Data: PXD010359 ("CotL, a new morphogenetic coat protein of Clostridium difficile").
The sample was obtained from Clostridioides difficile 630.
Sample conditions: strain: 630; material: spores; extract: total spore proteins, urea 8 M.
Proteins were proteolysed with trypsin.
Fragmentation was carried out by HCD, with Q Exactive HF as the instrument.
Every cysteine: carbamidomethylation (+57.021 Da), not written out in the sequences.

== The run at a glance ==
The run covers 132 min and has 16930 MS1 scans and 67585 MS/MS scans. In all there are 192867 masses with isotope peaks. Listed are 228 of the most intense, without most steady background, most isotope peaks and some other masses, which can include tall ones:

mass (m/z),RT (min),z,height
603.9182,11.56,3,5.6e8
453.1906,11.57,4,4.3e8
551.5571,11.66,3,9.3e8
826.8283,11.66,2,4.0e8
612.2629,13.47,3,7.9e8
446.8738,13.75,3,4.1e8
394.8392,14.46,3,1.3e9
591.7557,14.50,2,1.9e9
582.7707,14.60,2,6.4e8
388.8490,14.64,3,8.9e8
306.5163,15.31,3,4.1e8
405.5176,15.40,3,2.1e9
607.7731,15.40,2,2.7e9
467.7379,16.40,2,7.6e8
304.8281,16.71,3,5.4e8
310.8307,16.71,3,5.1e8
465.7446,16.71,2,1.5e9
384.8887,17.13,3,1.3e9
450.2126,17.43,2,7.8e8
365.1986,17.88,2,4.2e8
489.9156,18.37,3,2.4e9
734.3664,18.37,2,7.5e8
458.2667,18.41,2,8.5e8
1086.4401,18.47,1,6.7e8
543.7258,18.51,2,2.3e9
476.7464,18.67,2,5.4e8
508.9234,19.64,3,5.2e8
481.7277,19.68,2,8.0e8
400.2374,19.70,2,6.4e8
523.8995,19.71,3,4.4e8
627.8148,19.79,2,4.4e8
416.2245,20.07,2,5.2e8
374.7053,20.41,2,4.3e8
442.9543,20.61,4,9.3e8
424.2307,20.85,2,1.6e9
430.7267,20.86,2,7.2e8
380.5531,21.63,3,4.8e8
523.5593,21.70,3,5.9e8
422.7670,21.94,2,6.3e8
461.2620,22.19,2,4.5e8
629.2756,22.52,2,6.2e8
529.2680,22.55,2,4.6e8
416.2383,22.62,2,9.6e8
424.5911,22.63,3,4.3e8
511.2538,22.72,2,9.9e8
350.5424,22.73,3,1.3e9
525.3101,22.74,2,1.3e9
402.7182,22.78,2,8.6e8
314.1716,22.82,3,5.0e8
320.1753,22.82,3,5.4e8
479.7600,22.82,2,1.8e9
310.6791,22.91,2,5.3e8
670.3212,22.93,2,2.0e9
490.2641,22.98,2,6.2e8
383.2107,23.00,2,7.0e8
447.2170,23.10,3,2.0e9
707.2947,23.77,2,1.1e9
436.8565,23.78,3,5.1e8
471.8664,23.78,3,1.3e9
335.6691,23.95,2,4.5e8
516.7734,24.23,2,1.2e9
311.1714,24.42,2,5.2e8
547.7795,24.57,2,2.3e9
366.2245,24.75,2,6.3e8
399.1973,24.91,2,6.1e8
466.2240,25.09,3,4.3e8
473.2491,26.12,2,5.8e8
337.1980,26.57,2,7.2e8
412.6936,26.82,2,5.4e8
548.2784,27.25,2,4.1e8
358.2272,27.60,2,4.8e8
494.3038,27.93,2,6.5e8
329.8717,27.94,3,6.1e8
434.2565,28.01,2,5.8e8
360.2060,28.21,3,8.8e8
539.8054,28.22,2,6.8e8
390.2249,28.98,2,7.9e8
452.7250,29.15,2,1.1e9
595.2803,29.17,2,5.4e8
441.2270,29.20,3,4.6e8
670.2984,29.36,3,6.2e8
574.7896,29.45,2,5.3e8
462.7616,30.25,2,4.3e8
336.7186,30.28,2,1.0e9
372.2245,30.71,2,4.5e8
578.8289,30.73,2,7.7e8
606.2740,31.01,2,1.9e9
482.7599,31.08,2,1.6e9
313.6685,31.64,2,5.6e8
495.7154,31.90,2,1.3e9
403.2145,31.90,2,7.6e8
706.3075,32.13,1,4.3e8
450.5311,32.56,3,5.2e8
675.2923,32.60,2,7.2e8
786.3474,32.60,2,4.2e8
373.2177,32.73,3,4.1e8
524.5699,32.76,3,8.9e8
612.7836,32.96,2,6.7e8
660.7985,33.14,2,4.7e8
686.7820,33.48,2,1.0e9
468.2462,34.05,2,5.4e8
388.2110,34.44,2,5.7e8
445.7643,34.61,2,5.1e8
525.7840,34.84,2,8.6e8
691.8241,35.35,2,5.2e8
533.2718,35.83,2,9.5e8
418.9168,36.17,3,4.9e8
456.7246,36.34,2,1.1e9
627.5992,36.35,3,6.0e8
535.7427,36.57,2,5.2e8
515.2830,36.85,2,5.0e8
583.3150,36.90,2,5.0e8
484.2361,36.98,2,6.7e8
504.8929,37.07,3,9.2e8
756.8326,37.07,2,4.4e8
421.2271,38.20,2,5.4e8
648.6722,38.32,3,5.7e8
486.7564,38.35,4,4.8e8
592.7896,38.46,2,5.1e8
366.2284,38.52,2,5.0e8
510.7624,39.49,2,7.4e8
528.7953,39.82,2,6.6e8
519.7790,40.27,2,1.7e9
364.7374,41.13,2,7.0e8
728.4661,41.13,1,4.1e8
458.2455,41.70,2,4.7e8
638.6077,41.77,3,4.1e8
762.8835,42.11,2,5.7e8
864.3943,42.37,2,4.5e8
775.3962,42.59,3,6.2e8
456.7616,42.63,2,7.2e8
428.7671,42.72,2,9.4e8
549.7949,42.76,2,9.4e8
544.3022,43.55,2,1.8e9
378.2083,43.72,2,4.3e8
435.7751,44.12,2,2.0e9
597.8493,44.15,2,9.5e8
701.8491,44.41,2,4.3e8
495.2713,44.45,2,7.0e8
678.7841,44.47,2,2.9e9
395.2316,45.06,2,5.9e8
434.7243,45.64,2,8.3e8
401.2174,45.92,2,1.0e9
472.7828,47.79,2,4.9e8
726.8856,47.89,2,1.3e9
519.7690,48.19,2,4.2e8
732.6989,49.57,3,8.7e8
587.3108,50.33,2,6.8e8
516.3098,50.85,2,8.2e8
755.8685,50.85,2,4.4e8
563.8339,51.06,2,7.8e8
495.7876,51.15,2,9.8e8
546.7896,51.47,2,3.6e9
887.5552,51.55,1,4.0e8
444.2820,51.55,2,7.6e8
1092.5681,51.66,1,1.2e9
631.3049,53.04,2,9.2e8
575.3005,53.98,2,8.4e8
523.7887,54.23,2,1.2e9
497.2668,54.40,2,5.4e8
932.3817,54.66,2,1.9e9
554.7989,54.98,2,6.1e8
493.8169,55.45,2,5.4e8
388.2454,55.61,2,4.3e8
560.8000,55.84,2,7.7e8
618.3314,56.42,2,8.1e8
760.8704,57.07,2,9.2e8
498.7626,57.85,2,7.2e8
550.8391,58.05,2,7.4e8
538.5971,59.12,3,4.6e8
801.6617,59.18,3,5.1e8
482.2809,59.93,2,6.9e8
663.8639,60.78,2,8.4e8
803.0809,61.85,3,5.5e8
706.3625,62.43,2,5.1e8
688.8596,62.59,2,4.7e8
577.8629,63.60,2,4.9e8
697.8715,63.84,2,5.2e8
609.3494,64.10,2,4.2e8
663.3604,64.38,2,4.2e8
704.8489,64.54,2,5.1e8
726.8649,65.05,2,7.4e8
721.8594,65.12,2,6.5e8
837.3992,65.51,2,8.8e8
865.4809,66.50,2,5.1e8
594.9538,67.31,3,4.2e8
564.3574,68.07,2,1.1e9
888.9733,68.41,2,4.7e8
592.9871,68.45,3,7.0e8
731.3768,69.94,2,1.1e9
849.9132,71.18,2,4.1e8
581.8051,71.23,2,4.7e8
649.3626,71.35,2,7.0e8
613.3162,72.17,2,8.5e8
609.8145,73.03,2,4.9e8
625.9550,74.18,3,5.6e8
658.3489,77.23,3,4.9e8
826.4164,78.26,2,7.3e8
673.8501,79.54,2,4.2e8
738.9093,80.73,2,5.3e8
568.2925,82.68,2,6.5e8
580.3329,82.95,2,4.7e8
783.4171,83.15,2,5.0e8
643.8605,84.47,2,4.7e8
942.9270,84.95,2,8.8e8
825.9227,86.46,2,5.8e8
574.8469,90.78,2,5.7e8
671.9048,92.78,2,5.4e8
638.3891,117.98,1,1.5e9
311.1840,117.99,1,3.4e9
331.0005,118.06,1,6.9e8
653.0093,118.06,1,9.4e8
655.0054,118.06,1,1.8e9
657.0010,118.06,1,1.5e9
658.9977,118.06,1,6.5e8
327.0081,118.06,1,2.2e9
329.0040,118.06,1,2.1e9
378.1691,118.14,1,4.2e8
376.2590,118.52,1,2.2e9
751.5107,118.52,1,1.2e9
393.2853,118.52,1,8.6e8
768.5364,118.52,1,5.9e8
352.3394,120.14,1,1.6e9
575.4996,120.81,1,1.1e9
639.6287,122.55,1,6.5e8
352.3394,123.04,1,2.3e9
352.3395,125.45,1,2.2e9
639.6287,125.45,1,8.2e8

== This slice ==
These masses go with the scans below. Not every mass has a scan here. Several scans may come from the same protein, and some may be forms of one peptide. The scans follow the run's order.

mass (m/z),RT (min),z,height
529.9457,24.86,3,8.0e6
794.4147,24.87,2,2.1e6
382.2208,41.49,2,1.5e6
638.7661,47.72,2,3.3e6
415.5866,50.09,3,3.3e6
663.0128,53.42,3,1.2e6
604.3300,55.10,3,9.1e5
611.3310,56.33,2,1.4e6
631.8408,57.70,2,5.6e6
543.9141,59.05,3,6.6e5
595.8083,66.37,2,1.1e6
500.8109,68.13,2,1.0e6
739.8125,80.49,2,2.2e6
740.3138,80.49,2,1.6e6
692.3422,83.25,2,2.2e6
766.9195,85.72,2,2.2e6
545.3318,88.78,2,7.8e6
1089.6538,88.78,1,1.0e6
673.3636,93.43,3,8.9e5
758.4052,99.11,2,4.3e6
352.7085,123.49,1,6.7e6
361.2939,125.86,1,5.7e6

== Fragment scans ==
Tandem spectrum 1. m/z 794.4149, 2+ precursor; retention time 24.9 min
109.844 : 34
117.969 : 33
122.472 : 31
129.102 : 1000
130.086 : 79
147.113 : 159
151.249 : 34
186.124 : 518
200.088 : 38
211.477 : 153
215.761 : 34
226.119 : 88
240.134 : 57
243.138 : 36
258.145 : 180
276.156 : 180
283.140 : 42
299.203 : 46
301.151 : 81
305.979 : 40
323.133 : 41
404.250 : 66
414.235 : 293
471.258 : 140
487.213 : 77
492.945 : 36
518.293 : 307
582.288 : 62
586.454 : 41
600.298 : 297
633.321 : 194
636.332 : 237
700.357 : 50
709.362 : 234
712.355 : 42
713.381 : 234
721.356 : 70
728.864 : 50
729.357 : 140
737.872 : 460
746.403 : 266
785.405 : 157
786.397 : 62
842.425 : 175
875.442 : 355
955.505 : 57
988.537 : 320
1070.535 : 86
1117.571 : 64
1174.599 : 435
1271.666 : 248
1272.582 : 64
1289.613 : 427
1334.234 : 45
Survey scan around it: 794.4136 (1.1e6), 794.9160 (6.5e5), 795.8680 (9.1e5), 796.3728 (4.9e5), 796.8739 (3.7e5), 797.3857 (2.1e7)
Fragment ions: y1 +K at 147.113, y2 +E at 276.156, y3 +K at 404.250, y4 +N at 518.293, y5 +D at 633.321, y6 +L at 746.403, y7 +E at 875.442, y8 +I at 988.537, y9 +E at 1117.571, y10 +G at 1174.599, y11 +D at 1289.613, y12^2+ +K at 709.362, y13^2+ +G at 737.872, b4 at 414.235, b5 +G at 471.258, b6 +E at 600.298, b7 +I at 713.381, b8 +E at 842.425, b9 +L at 955.505, b10 +D at 1070.535, b13^2+ +NKE at 721.356, y1-H2O at 129.102, y1-NH3 at 130.086, y2-H2O at 258.145, y12-H2O^2+ at 700.357, y13-H2O^2+ at 728.864, y13-NH3^2+ at 729.357, b6-H2O at 582.288, b13-H2O^2+ at 712.355, prec-H2O^2+ at 785.405, int GK at 186.124, int GKD at 301.151, int DNKE at 487.213
Peptide matches:
* IGKDGEIELDNKEK (0.99)

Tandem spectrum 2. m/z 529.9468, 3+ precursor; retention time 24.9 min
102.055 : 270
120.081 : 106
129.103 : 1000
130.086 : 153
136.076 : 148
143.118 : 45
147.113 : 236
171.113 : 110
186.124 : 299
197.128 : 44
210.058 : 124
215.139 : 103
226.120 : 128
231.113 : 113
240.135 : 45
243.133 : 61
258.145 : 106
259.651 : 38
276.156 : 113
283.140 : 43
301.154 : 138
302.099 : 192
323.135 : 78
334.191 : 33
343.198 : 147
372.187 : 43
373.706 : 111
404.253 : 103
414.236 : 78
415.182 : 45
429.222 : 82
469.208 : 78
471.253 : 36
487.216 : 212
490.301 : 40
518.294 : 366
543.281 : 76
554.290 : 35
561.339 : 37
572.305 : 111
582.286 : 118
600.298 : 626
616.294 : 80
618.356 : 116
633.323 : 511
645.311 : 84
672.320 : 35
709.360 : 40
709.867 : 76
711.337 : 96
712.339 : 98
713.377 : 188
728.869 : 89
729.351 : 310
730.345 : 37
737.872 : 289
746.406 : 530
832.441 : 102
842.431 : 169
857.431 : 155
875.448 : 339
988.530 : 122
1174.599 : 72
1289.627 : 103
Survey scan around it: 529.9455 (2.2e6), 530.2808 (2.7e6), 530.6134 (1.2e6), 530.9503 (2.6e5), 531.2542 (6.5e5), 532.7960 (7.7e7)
Same neutral mass as scan 1, in a different charge state and at about the same time. The peaks in common include that scan's y5, y6, y7, y8, y10, y11, y12^2+ and y13^2+.
Fragment ions: y1 +K at 147.113, y2 +E at 276.156, y3 +K at 404.253, y4 +N at 518.294, y4^2+ at 259.651, y5 +D at 633.323, y6 +L at 746.406, y6^2+ at 373.706, y7 +E at 875.448, y8 +I at 988.530, y10 +GE at 1174.599, y11 +D at 1289.627, y11^2+ at 645.311, y12^2+ +K at 709.360, y13^2+ +G at 737.872, b2 +IG at 171.113, b4 +KD at 414.236, b5 +G at 471.253, b6 +E at 600.298, b7 +I at 713.377, b8 +E at 842.431, y1-H2O at 129.103, y1-NH3 at 130.086, y2-H2O at 258.145, y5-NH3 at 616.294, y7-H2O at 857.431, y7-H2O^2+ at 429.222, y13-H2O^2+ at 728.869, y13-NH3^2+ at 729.351, b6-H2O at 582.286, a2 at 143.118, a6 at 572.305, int GK at 186.124, int EI-CO at 215.139, int EI at 243.133, int DGE at 302.099, int NKE at 372.187, int DGEI at 415.182, int DNKE at 487.216, immonium E at 102.055
Peptide matches:
* IGKDGEIELDNKEK (0.99)

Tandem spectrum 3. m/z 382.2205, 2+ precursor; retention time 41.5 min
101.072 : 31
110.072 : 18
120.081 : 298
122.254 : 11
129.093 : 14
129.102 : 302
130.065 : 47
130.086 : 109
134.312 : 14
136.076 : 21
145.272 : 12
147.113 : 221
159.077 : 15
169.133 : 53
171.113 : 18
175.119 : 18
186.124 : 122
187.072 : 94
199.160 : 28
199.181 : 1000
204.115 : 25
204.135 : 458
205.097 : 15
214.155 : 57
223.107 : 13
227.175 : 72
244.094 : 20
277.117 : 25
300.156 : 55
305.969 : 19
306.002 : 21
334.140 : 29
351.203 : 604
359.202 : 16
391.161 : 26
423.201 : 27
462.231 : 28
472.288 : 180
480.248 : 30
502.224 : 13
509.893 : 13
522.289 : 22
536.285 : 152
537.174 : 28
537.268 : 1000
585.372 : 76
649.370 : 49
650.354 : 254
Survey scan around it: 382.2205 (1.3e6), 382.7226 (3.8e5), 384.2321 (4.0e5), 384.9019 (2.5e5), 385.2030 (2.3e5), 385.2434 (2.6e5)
Fragment ions: y1 +K at 147.113, y2 +G at 204.135, y3 +F at 351.203, y4 +E at 480.248, y5 +G at 537.268, y6 +I at 650.354, b2 +LI at 227.175, y1-H2O at 129.102, y1-NH3 at 130.086, y2-H2O at 186.124, y4-H2O at 462.231, a2 at 199.181, int GE-CO at 159.077, int IG at 171.113, int GE at 187.072, int FG at 205.097, int EF at 277.117, int IGE at 300.156, int GEF at 334.140, int GEFG at 391.161, immonium F at 120.081
Peptide matches:
* LIGEFGK (0.99)

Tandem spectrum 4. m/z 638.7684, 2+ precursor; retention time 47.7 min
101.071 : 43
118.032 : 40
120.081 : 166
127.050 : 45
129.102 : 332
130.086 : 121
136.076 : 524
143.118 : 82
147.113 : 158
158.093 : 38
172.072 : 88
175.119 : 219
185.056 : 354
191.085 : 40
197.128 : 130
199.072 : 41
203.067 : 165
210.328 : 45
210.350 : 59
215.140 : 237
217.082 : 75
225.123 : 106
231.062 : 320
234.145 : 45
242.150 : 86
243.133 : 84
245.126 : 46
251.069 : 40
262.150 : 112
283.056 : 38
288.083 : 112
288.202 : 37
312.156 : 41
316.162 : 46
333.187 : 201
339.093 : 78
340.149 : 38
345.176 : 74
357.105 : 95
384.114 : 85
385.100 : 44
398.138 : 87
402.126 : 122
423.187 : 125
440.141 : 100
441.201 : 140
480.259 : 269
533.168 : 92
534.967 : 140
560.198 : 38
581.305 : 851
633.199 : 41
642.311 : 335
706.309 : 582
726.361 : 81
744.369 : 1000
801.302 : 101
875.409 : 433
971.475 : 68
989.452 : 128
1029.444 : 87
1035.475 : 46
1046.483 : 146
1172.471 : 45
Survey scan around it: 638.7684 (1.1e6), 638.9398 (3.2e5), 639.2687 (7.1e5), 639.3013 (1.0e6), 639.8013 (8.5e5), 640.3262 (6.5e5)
Fragment ions: y1 +R at 175.119, y2 +S at 262.150, y3 +A at 333.187, y4 +F at 480.259, y5 +T at 581.305, y6 +Y at 744.369, y7 +M at 875.409, y8 +N at 989.452, y9 +G at 1046.483, b2 +DD at 231.062, b3 +G at 288.083, b4 +N at 402.126, b5 +M at 533.168, y1-NH3 at 158.093, y2-NH3 at 245.126, y3-NH3 at 316.162, y6-H2O at 726.361, y9-NH3 at 1029.444, b4-H2O at 384.114, b4-NH3 at 385.100, a2 at 203.067, int GN at 172.072, immonium F at 120.081, immonium Y at 136.076
Peptide matches:
* DDGNMYTFASR (0.99)

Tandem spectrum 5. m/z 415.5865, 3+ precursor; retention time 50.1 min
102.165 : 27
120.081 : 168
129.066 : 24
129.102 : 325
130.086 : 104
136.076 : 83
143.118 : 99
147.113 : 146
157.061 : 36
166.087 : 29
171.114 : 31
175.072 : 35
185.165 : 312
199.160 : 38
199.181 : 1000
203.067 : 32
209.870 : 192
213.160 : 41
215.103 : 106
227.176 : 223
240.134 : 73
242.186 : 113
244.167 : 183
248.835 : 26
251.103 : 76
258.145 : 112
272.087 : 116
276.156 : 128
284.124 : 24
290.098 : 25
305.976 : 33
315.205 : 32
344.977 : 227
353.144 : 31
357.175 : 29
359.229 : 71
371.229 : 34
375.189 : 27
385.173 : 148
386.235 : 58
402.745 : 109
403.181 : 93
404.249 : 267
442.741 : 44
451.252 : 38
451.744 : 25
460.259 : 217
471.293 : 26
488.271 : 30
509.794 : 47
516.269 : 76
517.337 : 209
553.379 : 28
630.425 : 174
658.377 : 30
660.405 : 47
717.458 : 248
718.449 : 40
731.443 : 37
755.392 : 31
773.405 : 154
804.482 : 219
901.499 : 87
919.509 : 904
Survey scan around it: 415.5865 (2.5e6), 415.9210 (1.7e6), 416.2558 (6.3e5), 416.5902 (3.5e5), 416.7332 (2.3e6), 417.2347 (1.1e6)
Fragment ions: none made
Peptide matches: unidentified

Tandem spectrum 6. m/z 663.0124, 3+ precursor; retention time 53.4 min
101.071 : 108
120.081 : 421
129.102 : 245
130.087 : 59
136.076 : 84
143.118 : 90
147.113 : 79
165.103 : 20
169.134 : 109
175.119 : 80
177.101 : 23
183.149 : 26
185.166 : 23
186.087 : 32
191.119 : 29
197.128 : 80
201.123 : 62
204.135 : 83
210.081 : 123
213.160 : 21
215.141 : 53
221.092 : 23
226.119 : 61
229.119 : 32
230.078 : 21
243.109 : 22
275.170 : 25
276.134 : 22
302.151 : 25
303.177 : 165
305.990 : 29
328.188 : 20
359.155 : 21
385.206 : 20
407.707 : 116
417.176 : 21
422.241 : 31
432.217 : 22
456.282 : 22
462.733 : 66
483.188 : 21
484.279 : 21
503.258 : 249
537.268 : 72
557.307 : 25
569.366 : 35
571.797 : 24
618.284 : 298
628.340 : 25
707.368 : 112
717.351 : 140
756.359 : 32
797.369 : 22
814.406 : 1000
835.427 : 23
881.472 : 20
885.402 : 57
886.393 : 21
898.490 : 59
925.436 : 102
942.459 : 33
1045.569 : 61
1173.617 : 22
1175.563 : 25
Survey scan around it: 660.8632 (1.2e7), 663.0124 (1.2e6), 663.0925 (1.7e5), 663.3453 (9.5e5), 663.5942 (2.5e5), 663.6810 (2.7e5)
Fragment ions: y1 +R at 175.119, y2 +Q at 303.177, y3 +E at 432.217, y4 +A at 503.258, y5 +D at 618.284, y6 +V at 717.351, y7 +P at 814.406, y7^2+ at 407.707, y8 +Q at 942.459, b5 at 569.366, b9 at 898.490, b10 +F at 1045.569, b11 +Q at 1173.617, y8-NH3 at 925.436, y8-H2O^2+ at 462.733, b9-NH3 at 881.472, int PV-CO at 169.134, int LV-CO at 185.166, int AN at 186.087, int PV at 197.128, int DL-CO at 201.123, int LV at 213.160, int QP at 226.119, int DL at 229.119, int FQ at 276.134, int DLV at 328.188, int KDLV at 456.282, immonium Q at 101.071, immonium F at 120.081
Peptide matches:
* IKDLVANSGFQPVDAEQR (0.98)

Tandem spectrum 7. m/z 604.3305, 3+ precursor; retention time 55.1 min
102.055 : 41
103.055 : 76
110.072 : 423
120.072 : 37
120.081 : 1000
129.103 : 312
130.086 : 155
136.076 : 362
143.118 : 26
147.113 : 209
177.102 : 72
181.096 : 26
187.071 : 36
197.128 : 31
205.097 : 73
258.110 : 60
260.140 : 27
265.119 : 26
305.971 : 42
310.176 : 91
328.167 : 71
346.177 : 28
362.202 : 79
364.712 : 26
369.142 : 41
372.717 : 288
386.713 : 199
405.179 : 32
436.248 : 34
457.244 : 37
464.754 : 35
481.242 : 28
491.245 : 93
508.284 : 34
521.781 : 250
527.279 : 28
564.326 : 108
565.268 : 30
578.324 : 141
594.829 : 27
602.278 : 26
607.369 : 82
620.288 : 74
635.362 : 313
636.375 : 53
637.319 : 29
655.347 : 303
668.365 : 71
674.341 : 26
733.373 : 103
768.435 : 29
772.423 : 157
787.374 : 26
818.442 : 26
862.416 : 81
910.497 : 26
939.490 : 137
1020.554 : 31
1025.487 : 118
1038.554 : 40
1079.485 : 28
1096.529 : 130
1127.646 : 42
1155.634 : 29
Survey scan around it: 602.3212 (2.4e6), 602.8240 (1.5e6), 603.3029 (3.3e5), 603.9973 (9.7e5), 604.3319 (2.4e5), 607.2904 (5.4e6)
Fragment ions: y1 +K at 147.113, y2 +Y at 310.176, y3 +F at 457.244, y5 +PT at 655.347, y6 +I at 768.435, y8 +GN at 939.490, y9 +V at 1038.554, b6 at 635.362, b7 +H at 772.423, b7^2+ at 386.713, b8^2+ +V at 436.248, b9^2+ +G at 464.754, b10^2+ +N at 521.781, b11 +I at 1155.634, b11^2+ at 578.324, y1-H2O at 129.103, y1-NH3 at 130.086, y9-H2O at 1020.554, b9-H2O at 910.497, b13-H2O^2+ at 668.365, a6 at 607.369, a11 at 1127.646, int PTF-H2O at 328.167, int PTF at 346.177, immonium H at 110.072, immonium F at 120.081, immonium Y at 136.076
Peptide matches:
* NGPRPLHVGNIPTFYK with an M+1 precursor (0.99)

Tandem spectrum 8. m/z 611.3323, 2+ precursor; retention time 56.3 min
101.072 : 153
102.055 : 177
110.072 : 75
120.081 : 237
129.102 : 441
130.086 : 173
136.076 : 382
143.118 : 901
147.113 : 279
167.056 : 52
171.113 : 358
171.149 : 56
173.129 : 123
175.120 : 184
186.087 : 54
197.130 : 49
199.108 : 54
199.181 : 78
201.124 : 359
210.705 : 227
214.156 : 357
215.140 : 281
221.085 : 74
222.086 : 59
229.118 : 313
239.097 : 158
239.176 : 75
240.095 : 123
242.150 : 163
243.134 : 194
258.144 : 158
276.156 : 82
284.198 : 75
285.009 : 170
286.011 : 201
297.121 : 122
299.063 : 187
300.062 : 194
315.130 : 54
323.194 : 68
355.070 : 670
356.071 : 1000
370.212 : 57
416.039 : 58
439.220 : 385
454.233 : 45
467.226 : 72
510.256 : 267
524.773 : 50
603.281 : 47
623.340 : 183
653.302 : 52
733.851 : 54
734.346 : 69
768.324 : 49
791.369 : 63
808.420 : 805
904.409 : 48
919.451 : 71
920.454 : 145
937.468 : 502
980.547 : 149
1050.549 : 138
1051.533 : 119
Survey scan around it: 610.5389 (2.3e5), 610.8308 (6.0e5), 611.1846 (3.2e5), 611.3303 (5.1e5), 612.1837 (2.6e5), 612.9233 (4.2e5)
Fragment ions: y1 +K at 147.113, y2 +E at 276.156, y3 +Y at 439.220, y4 +A at 510.256, y5 +L at 623.340, y7 +GQ at 808.420, y8 +E at 937.468, y9 +L at 1050.549, b2 +GL at 171.113, b3 +L at 284.198, y1-H2O at 129.102, y1-NH3 at 130.086, y2-H2O at 258.144, y8-H2O at 919.451, a2 at 143.118, int EGQ-H2O at 297.121, int EGQ at 315.130, int GQLA at 370.212, immonium Q at 101.072, immonium E at 102.055, immonium Y at 136.076, y8-H2O isotope at 920.454
Peptide matches:
* GLLEGQLAYEK with an M+1 precursor (0.99)

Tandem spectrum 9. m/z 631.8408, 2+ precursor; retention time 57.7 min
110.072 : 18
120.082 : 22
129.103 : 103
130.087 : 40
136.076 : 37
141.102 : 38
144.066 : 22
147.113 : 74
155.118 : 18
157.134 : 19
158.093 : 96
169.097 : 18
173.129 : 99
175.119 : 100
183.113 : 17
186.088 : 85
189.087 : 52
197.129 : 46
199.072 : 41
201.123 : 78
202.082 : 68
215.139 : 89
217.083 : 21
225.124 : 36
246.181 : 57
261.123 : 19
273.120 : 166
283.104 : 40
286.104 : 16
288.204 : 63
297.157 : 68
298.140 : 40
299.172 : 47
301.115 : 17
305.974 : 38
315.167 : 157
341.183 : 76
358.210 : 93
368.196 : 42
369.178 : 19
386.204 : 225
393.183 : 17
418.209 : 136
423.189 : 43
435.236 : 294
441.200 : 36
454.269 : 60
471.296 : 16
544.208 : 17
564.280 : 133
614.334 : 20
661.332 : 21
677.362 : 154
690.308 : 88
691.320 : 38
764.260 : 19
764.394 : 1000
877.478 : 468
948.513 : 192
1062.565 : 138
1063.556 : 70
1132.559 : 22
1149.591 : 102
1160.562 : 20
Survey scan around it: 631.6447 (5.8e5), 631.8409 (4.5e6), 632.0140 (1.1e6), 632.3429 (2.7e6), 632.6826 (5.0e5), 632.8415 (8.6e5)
Fragment ions: y1 +R at 175.119, y3 +PY at 435.236, y4 +E at 564.280, y5 +L at 677.362, y6 +S at 764.394, y7 +I at 877.478, y8 +A at 948.513, y9 +N at 1062.565, y10 +S at 1149.591, b2 +LS at 201.123, b3 +N at 315.167, b4 +A at 386.204, y1-NH3 at 158.093, y3-NH3 at 418.209, y10-NH3 at 1132.559, b2-H2O at 183.113, b3-H2O at 297.157, b3-NH3 at 298.140, b4-H2O at 368.196, b4-NH3 at 369.178, a2 at 173.129, a4 at 358.210, int NA at 186.088, int SN at 202.082, int PY at 261.123, int SNA at 273.120, int NAI at 299.172, immonium Y at 136.076
Peptide matches:
* LSNAISLEPYR (0.99)

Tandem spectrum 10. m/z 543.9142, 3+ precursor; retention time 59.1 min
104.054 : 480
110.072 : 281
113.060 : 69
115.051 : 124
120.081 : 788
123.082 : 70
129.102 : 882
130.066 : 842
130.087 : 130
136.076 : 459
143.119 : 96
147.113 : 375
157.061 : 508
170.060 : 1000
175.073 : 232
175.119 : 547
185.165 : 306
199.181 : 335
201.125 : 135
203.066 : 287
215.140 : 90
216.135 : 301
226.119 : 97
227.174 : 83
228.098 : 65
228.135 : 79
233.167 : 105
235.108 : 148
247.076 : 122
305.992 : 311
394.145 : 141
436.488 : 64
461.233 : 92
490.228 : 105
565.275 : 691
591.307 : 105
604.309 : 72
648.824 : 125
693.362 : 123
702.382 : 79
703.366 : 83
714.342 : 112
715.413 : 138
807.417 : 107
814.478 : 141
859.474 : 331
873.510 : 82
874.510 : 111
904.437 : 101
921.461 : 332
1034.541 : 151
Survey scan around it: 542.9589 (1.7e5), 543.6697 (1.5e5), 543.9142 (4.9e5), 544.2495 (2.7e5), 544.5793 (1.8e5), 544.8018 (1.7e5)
Fragment ions: y1 +R at 175.119, y5 at 565.275, y6 +K at 693.362, y7 +N at 807.417, y8 +N at 921.461, y8^2+ at 461.233, y9 +L at 1034.541, y10^2+ +F at 591.307, y11^2+ +D at 648.824, y12^2+ +M at 714.342, b2 +SD at 203.066, y8-NH3 at 904.437, a2 at 175.073, int MDF at 394.145, int DFLN at 490.228, immonium M at 104.054, immonium F at 120.081
Peptide matches:
* SDMDFLNNKGFADR (0.99)

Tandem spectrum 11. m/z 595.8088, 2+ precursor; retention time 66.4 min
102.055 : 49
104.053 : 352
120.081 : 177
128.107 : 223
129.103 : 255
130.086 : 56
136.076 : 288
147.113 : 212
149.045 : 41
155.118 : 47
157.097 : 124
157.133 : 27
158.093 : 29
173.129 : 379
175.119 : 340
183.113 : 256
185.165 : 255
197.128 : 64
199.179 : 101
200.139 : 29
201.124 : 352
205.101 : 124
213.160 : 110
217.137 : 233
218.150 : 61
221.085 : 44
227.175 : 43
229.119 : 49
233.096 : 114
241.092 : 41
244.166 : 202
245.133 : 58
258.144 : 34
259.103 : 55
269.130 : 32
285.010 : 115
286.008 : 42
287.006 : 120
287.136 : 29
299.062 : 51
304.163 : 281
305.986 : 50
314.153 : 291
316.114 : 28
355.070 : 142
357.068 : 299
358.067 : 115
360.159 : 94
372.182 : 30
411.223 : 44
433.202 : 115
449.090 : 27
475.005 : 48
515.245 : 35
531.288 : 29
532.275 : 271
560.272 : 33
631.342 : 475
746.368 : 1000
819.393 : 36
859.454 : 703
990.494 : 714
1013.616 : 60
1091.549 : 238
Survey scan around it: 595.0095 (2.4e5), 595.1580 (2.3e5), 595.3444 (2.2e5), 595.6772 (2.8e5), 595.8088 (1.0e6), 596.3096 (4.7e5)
Fragment ions: y1 +R at 175.119, y2 +E at 304.163, y3 +E at 433.202, y4 +V at 532.275, y5 +V at 631.342, y6 +D at 746.368, y7 +L at 859.454, y8 +M at 990.494, y9 +T at 1091.549, b2 +VT at 201.124, b5 +MLD at 560.272, y1-NH3 at 158.093, y2-NH3 at 287.136, y4-NH3 at 515.245, b2-H2O at 183.113, b3-H2O at 314.153, a2 at 173.129, int TM-CO at 205.101, int ML-CO at 217.137, int LD at 229.119, int TM at 233.096, int ML at 245.133, int MLD at 360.159, immonium E at 102.055, immonium M at 104.053
Peptide matches:
* VTMLDVVEER (0.99)

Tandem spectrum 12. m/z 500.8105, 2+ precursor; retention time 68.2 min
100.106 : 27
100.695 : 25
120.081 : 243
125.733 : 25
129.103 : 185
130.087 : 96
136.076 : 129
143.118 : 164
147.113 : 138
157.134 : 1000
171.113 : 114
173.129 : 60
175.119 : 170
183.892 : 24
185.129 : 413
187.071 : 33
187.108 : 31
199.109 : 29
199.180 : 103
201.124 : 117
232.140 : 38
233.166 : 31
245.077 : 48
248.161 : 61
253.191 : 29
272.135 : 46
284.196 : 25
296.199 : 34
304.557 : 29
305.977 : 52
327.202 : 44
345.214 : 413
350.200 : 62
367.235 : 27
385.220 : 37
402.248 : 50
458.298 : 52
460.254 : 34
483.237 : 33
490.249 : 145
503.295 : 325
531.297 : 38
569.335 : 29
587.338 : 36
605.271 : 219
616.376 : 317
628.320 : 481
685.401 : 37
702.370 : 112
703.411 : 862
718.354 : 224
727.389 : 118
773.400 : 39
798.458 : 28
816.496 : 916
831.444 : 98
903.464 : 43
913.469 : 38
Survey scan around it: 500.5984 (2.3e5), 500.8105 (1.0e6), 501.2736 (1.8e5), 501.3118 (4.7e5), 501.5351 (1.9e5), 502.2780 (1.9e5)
Fragment ions: y1 +R at 175.119, y3 +LN at 402.248, y4 +T at 503.295, y5 +L at 616.376, y6 +S at 703.411, y7 +L at 816.496, b2 +AI at 185.129, y2-NH3 at 272.135, y3-NH3 at 385.220, y6-H2O at 685.401, b4-H2O at 367.235, a2 at 157.134, int LS-CO at 173.129, int LS at 201.124
Peptide matches:
* AILSLTLNR (0.98)

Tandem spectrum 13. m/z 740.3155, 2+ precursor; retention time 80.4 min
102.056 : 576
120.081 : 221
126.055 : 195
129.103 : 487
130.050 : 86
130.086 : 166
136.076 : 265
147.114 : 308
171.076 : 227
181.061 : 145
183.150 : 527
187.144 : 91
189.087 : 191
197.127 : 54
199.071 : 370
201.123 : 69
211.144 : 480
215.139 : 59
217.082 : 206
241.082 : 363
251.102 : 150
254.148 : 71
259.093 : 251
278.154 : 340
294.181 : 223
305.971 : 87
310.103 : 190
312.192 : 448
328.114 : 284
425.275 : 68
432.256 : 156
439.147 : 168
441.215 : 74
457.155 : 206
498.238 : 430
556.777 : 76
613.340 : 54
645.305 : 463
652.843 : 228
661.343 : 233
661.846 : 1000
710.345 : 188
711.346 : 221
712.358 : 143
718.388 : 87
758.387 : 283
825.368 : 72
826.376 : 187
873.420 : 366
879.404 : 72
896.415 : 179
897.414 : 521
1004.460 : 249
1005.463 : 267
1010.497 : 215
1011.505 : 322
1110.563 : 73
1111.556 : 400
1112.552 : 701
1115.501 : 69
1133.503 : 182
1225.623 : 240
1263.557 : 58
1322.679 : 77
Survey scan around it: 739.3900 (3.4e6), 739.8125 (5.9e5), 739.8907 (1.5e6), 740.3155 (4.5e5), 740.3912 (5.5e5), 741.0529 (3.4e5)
Fragment ions: y1 +K at 147.114, y2 +M at 278.154, y3 +Y at 441.215, y4 +G at 498.238, y5 +F at 645.305, y6 +L at 758.387, y7 +D at 873.420, y8 +M at 1004.460, y9 +E at 1133.503, b2 +ES at 217.082, y1-H2O at 129.103, y1-NH3 at 130.086, y9-H2O at 1115.501, b2-H2O at 199.071, b3-H2O at 328.114, b4-H2O at 457.155, a1 at 102.056, a2 at 189.087, immonium F at 120.081, immonium Y at 136.076, y8 isotope at 1005.463
Peptide matches:
* ESEEMDLFGYMK with an M+1 precursor (0.99)

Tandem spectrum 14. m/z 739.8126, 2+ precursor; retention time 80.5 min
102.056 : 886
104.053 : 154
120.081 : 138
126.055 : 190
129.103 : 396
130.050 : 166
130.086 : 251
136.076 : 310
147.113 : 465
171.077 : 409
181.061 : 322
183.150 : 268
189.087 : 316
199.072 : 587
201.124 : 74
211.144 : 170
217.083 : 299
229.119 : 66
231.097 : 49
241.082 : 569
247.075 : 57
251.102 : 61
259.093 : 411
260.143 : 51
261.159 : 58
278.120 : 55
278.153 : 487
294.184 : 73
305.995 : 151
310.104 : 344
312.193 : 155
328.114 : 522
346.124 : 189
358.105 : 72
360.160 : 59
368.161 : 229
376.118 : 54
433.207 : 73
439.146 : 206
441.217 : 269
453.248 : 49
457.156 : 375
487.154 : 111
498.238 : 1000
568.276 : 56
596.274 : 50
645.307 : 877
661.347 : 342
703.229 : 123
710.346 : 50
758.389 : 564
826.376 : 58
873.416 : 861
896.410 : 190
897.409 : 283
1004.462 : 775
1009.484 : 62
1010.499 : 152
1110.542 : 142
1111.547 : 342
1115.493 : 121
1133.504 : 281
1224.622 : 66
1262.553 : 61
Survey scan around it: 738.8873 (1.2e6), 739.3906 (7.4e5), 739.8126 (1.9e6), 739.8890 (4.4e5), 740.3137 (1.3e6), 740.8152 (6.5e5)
Fragment ions: y1 +K at 147.113, y2 +M at 278.153, y3 +Y at 441.217, y4 +G at 498.238, y5 +F at 645.307, y6 +L at 758.389, y7 +D at 873.416, y8 +M at 1004.462, y9 +E at 1133.504, y10 +E at 1262.553, b2 +ES at 217.083, b3 +E at 346.124, y1-H2O at 129.103, y1-NH3 at 130.086, y2-H2O at 260.143, y9-H2O at 1115.493, b2-H2O at 199.072, b3-H2O at 328.114, b4-H2O at 457.156, b6-H2O at 703.229, a1 at 102.056, a2 at 189.087, int DL-CO at 201.124, int DL at 229.119, int EE-CO at 231.097, int EE-H2O at 241.082, int MD at 247.075, int EE at 259.093, int LF at 261.159, int EMD-H2O at 358.105, int MDL at 360.160, int FGY at 368.161, int EMD at 376.118, int DLFG at 433.207, immonium M at 104.053, immonium F at 120.081, immonium Y at 136.076
Peptide matches:
* ESEEMDLFGYMK (0.99)

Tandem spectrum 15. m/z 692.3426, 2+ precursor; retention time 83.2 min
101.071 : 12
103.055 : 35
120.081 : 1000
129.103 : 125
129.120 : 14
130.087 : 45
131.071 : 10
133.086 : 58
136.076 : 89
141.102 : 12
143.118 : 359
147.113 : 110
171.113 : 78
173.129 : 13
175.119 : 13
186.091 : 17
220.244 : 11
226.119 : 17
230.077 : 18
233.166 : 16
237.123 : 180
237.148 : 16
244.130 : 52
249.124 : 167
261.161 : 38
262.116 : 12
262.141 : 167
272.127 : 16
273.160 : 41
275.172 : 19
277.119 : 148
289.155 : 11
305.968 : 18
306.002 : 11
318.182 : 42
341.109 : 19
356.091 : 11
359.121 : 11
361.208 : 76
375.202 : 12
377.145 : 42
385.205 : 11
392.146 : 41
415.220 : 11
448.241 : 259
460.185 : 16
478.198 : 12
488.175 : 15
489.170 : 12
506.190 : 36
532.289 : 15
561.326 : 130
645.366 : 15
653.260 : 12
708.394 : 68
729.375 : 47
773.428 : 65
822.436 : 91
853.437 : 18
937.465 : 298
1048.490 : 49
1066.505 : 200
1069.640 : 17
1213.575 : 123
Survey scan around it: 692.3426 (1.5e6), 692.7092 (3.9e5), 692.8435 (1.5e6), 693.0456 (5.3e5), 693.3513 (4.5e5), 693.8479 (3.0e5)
Fragment ions: y1 +K at 147.113, y2 +D at 262.141, y3 +V at 361.208, y4 +S at 448.241, y5 +L at 561.326, y6 +F at 708.394, y7 +N at 822.436, y8 +D at 937.465, y9 +E at 1066.505, y10 +F at 1213.575, b2 +GL at 171.113, b3 +F at 318.182, y1-H2O at 129.103, y1-NH3 at 130.087, y2-H2O at 244.130, y9-H2O at 1048.490, a2 at 143.118, int DN at 230.077, int LF-CO at 233.166, int FE-CO at 249.124, int LF at 261.161, int FE at 277.119, int EDN-H2O at 341.109, int EDN at 359.121, int NFL at 375.202, int DNF at 377.145, int FED at 392.146, int LSVD at 415.220, int FEDN at 506.190, immonium F at 120.081
Peptide matches:
* GLFEDNFLSVDK (0.99)

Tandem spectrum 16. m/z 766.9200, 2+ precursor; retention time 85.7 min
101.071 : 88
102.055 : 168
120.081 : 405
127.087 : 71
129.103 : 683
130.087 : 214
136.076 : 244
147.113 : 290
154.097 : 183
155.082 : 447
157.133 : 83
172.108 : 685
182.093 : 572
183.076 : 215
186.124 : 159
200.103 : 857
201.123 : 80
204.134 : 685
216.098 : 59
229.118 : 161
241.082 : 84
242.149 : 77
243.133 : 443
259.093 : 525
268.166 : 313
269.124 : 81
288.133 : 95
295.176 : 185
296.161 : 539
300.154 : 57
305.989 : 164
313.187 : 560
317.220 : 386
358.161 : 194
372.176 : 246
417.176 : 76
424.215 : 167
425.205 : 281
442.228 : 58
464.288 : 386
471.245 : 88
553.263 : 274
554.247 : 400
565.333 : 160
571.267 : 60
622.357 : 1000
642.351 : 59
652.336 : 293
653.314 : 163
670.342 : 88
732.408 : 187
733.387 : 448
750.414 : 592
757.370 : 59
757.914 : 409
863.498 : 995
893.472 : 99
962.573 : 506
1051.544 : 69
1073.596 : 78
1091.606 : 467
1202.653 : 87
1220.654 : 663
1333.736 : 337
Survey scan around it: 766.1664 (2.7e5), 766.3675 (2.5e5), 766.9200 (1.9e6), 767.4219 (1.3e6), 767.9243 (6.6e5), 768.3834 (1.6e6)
Fragment ions: y1 +K at 147.113, y2 +G at 204.134, y3 +L at 317.220, y4 +F at 464.288, y5 +T at 565.333, y6 +G at 622.357, y7 +Q at 750.414, y8 +I at 863.498, y9 +V at 962.573, y10 +E at 1091.606, y11 +E at 1220.654, y12 +I at 1333.736, b2 +QA at 200.103, b3 +I at 313.187, b4 +E at 442.228, b5 +E at 571.267, b6 +V at 670.342, y1-H2O at 129.103, y1-NH3 at 130.087, y2-H2O at 186.124, y7-H2O at 732.408, y7-NH3 at 733.387, y10-H2O at 1073.596, y11-H2O at 1202.653, b2-H2O at 182.093, b2-NH3 at 183.076, b3-H2O at 295.176, b3-NH3 at 296.161, b4-H2O at 424.215, b4-NH3 at 425.205, b5-H2O at 553.263, b5-NH3 at 554.247, b6-H2O at 652.336, b6-NH3 at 653.314, b8-H2O at 893.472, b10-H2O at 1051.544, a1 at 101.071, a2 at 172.108, a6 at 642.351, prec-H2O^2+ at 757.914, int EV-CO at 201.123, int EV at 229.118, int EE-H2O at 241.082, int IQ at 242.149, int IE at 243.133, int EE at 259.093, int EEV at 358.161, int IEE at 372.176, int IEEV at 471.245, immonium E at 102.055, immonium F at 120.081
Peptide matches:
* QAIEEVIQGTFLGK (0.99)

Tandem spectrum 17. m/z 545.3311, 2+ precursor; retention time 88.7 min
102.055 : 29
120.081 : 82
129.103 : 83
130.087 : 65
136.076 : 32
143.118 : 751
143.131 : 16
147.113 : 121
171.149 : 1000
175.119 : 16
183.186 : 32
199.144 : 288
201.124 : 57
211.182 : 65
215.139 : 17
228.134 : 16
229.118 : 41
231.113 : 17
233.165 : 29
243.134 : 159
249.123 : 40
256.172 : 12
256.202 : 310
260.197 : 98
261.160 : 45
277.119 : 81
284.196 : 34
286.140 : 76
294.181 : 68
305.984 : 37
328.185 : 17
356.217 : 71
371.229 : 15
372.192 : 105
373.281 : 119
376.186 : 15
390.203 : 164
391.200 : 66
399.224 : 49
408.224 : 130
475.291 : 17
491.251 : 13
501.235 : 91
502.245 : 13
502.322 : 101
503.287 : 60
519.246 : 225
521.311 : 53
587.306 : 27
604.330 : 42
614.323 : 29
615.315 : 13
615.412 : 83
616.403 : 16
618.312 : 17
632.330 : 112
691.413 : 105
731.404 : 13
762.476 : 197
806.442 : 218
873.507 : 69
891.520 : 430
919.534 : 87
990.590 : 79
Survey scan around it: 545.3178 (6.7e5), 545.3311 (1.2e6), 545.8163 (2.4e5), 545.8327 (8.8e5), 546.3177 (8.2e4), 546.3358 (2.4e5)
Fragment ions: y1 +K at 147.113, y2 +I at 260.197, y3 +I at 373.281, y4 +E at 502.322, y5 +L at 615.412, y6 +F at 762.476, y7 +E at 891.520, y8 +V at 990.590, b2 +VV at 199.144, b3 +E at 328.185, y1-H2O at 129.103, y1-NH3 at 130.087, y7-H2O at 873.507, a2 at 171.149, int VE-CO at 201.124, int LE-CO at 215.139, int VE at 229.118, int FL-CO at 233.165, int LE at 243.134, int EF-CO at 249.123, int FL at 261.160, int EF at 277.119, int LEI at 356.217, int EFL-H2O at 372.192, int VEF at 376.186, int EFL at 390.203, int FLEI at 503.287, int EFLE at 519.246, immonium E at 102.055, immonium F at 120.081
Peptide matches:
* VVEFLEIIK (0.99)

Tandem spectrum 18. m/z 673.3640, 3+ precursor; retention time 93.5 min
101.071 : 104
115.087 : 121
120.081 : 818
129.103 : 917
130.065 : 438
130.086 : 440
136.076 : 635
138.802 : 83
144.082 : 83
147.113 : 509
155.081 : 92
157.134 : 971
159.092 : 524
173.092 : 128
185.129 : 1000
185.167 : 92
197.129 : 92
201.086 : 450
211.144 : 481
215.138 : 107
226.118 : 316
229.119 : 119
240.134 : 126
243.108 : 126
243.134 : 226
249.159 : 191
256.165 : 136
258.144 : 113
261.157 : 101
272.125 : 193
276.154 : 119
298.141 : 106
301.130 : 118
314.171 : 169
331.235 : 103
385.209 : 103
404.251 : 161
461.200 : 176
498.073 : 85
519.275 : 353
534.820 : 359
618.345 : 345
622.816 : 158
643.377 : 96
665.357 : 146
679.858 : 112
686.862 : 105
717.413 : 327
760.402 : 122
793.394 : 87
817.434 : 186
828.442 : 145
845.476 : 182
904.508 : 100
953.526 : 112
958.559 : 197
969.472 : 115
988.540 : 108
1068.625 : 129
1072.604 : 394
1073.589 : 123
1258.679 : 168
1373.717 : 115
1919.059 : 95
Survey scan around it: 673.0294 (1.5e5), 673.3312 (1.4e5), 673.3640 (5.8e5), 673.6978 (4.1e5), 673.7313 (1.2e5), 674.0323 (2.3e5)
Fragment ions: y1 +K at 147.113, y2 +E at 276.154, y3 +K at 404.251, y4 +D at 519.275, y5 +V at 618.345, y6 +V at 717.413, y7 +Q at 845.476, y8 +L at 958.559, y9 +N at 1072.604, y10 +W at 1258.679, y11^2+ +N at 686.862, y12^2+ +F at 760.402, b2 +LA at 185.129, b3 +A at 256.165, b4 +E at 385.209, y1-H2O at 129.103, y1-NH3 at 130.086, y2-H2O at 258.144, y7-NH3 at 828.442, a2 at 157.134, int AE-CO at 173.092, int AE at 201.086, int EL-CO at 215.138, int EL at 243.134, int AAE at 272.125, int NW at 301.130, int AEL at 314.171, immonium Q at 101.071, immonium F at 120.081, immonium W at 159.092
Peptide matches:
* LAAELFNWNLQVVDKEK with an M+1 precursor (0.99)

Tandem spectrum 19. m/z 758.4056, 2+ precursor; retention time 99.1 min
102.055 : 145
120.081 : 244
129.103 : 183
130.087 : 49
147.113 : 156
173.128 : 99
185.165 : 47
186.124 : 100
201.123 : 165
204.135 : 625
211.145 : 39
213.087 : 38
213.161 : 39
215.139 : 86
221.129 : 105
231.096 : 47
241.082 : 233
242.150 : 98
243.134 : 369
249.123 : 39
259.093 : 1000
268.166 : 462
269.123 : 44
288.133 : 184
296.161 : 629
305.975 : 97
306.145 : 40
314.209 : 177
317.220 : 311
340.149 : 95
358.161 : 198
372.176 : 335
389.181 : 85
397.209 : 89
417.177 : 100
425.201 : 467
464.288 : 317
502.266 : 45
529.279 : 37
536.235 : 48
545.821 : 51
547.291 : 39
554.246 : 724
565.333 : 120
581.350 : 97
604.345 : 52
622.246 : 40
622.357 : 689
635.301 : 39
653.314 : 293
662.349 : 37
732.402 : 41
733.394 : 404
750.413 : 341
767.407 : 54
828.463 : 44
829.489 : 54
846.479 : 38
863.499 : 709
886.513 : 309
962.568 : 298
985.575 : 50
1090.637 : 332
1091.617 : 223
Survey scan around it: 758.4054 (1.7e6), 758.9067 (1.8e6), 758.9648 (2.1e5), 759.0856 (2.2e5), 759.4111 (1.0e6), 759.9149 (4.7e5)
Relative to scan 16, the neutral mass is about 17.03 Da lighter. The peaks in common include that scan's y3, y4, y5, y6, y7, y8, y9 and y10. Moved by the same mass: that scan's b3 to 296.161, b4 to 425.201, b5 to 554.246, b6 to 653.314.
Fragment ions: y1 +K at 147.113, y2 +G at 204.135, y3 +L at 317.220, y4 +F at 464.288, y5 +T at 565.333, y6 +G at 622.357, y7 +Q at 750.413, y8 +I at 863.499, y9 +V at 962.568, y10 +E at 1091.617, b3 +[Gln->pyro-Glu]-QAI at 296.161, b4 +E at 425.201, b5 +E at 554.246, b6 +V at 653.314, y1-H2O at 129.103, y1-NH3 at 130.087, y2-H2O at 186.124, y6-H2O at 604.345, y7-H2O at 732.402, y7-NH3 at 733.394, y8-NH3 at 846.479, b5-H2O at 536.235, b6-H2O at 635.301, a3 at 268.166, a4 at 397.209, int VI-CO at 185.165, int VI at 213.161, int IE-CO at 215.139, int TF-CO at 221.129, int EE-CO at 231.096, int EE-H2O at 241.082, int IQ at 242.150, int IE at 243.134, int TF at 249.123, int EE at 259.093, int GTF-H2O at 288.133, int GTF at 306.145, int EEV-H2O at 340.149, int EEV at 358.161, int IEE at 372.176, immonium E at 102.055, immonium F at 120.081
Peptide matches:
* [Gln->pyro-Glu]-QAIEEVIQGTFLGK (0.99)

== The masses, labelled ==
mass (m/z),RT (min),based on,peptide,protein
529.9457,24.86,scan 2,IGKDGEIELDNKEK,CRISPR-associated autoregulator DevR family protein protein (Q184H1)
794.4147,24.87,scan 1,IGKDGEIELDNKEK,CRISPR-associated autoregulator DevR family protein protein (Q184H1)
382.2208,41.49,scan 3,LIGEFGK,6-phospho-beta-glucosidase (Q18BK1)
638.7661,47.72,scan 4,DDGNMYTFASR,CRISPR-associated autoregulator DevR family protein protein (Q184H1)
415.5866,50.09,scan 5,unknown,-
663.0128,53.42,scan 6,IKDLVANSGFQPVDAEQR,6-phospho-beta-glucosidase (Q18BK1)
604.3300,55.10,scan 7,NGPRPLHVGNIPTFYK with an M+1 precursor,6-phospho-beta-glucosidase (Q18BK1)
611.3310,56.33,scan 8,GLLEGQLAYEK with an M+1 precursor,6-phospho-beta-glucosidase (Q18BK1)
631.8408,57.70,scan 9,LSNAISLEPYR,CRISPR-associated autoregulator DevR family protein protein (Q184H1)
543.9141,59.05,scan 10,SDMDFLNNKGFADR,CRISPR-associated autoregulator DevR family protein protein (Q184H1)
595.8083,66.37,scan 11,VTMLDVVEER,6-phospho-beta-glucosidase (Q18BK1)
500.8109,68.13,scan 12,AILSLTLNR,6-phospho-beta-glucosidase (Q18BK1)
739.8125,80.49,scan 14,ESEEMDLFGYMK,CRISPR-associated autoregulator DevR family protein protein (Q184H1)
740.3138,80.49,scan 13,ESEEMDLFGYMK with an M+1 precursor,CRISPR-associated autoregulator DevR family protein protein (Q184H1)
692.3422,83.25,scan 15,GLFEDNFLSVDK,CRISPR-associated autoregulator DevR family protein protein (Q184H1)
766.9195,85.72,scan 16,QAIEEVIQGTFLGK,CRISPR-associated autoregulator DevR family protein protein (Q184H1)
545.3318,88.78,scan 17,VVEFLEIIK,CRISPR-associated autoregulator DevR family protein protein (Q184H1)
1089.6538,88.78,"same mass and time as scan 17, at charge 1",VVEFLEIIK,CRISPR-associated autoregulator DevR family protein protein (Q184H1)
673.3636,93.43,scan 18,LAAELFNWNLQVVDKEK with an M+1 precursor,CRISPR-associated autoregulator DevR family protein protein (Q184H1)
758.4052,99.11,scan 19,[Gln->pyro-Glu]-QAIEEVIQGTFLGK,CRISPR-associated autoregulator DevR family protein protein (Q184H1)
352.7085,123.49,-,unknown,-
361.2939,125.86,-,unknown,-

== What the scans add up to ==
- Scans 1, 2, 4, 9, 10, 13, 14, 15, 16, 17, 18 and 19: 9 peptides of CRISPR-associated autoregulator DevR family protein protein (CD630_29800, Q184H1). These scans cover residues 34-44, 54-70, 83-94, 116-140, 168-181, 185-193, 241-254 and 277-288 of its 304 residues.
- Scans 3, 6, 7, 8, 11 and 12: 6 peptides of 6-phospho-beta-glucosidase (CD630_13380, Q18BK1). These scans cover residues 36-45, 48-54, 220-237, 366-392 and 406-414 of its 446 residues.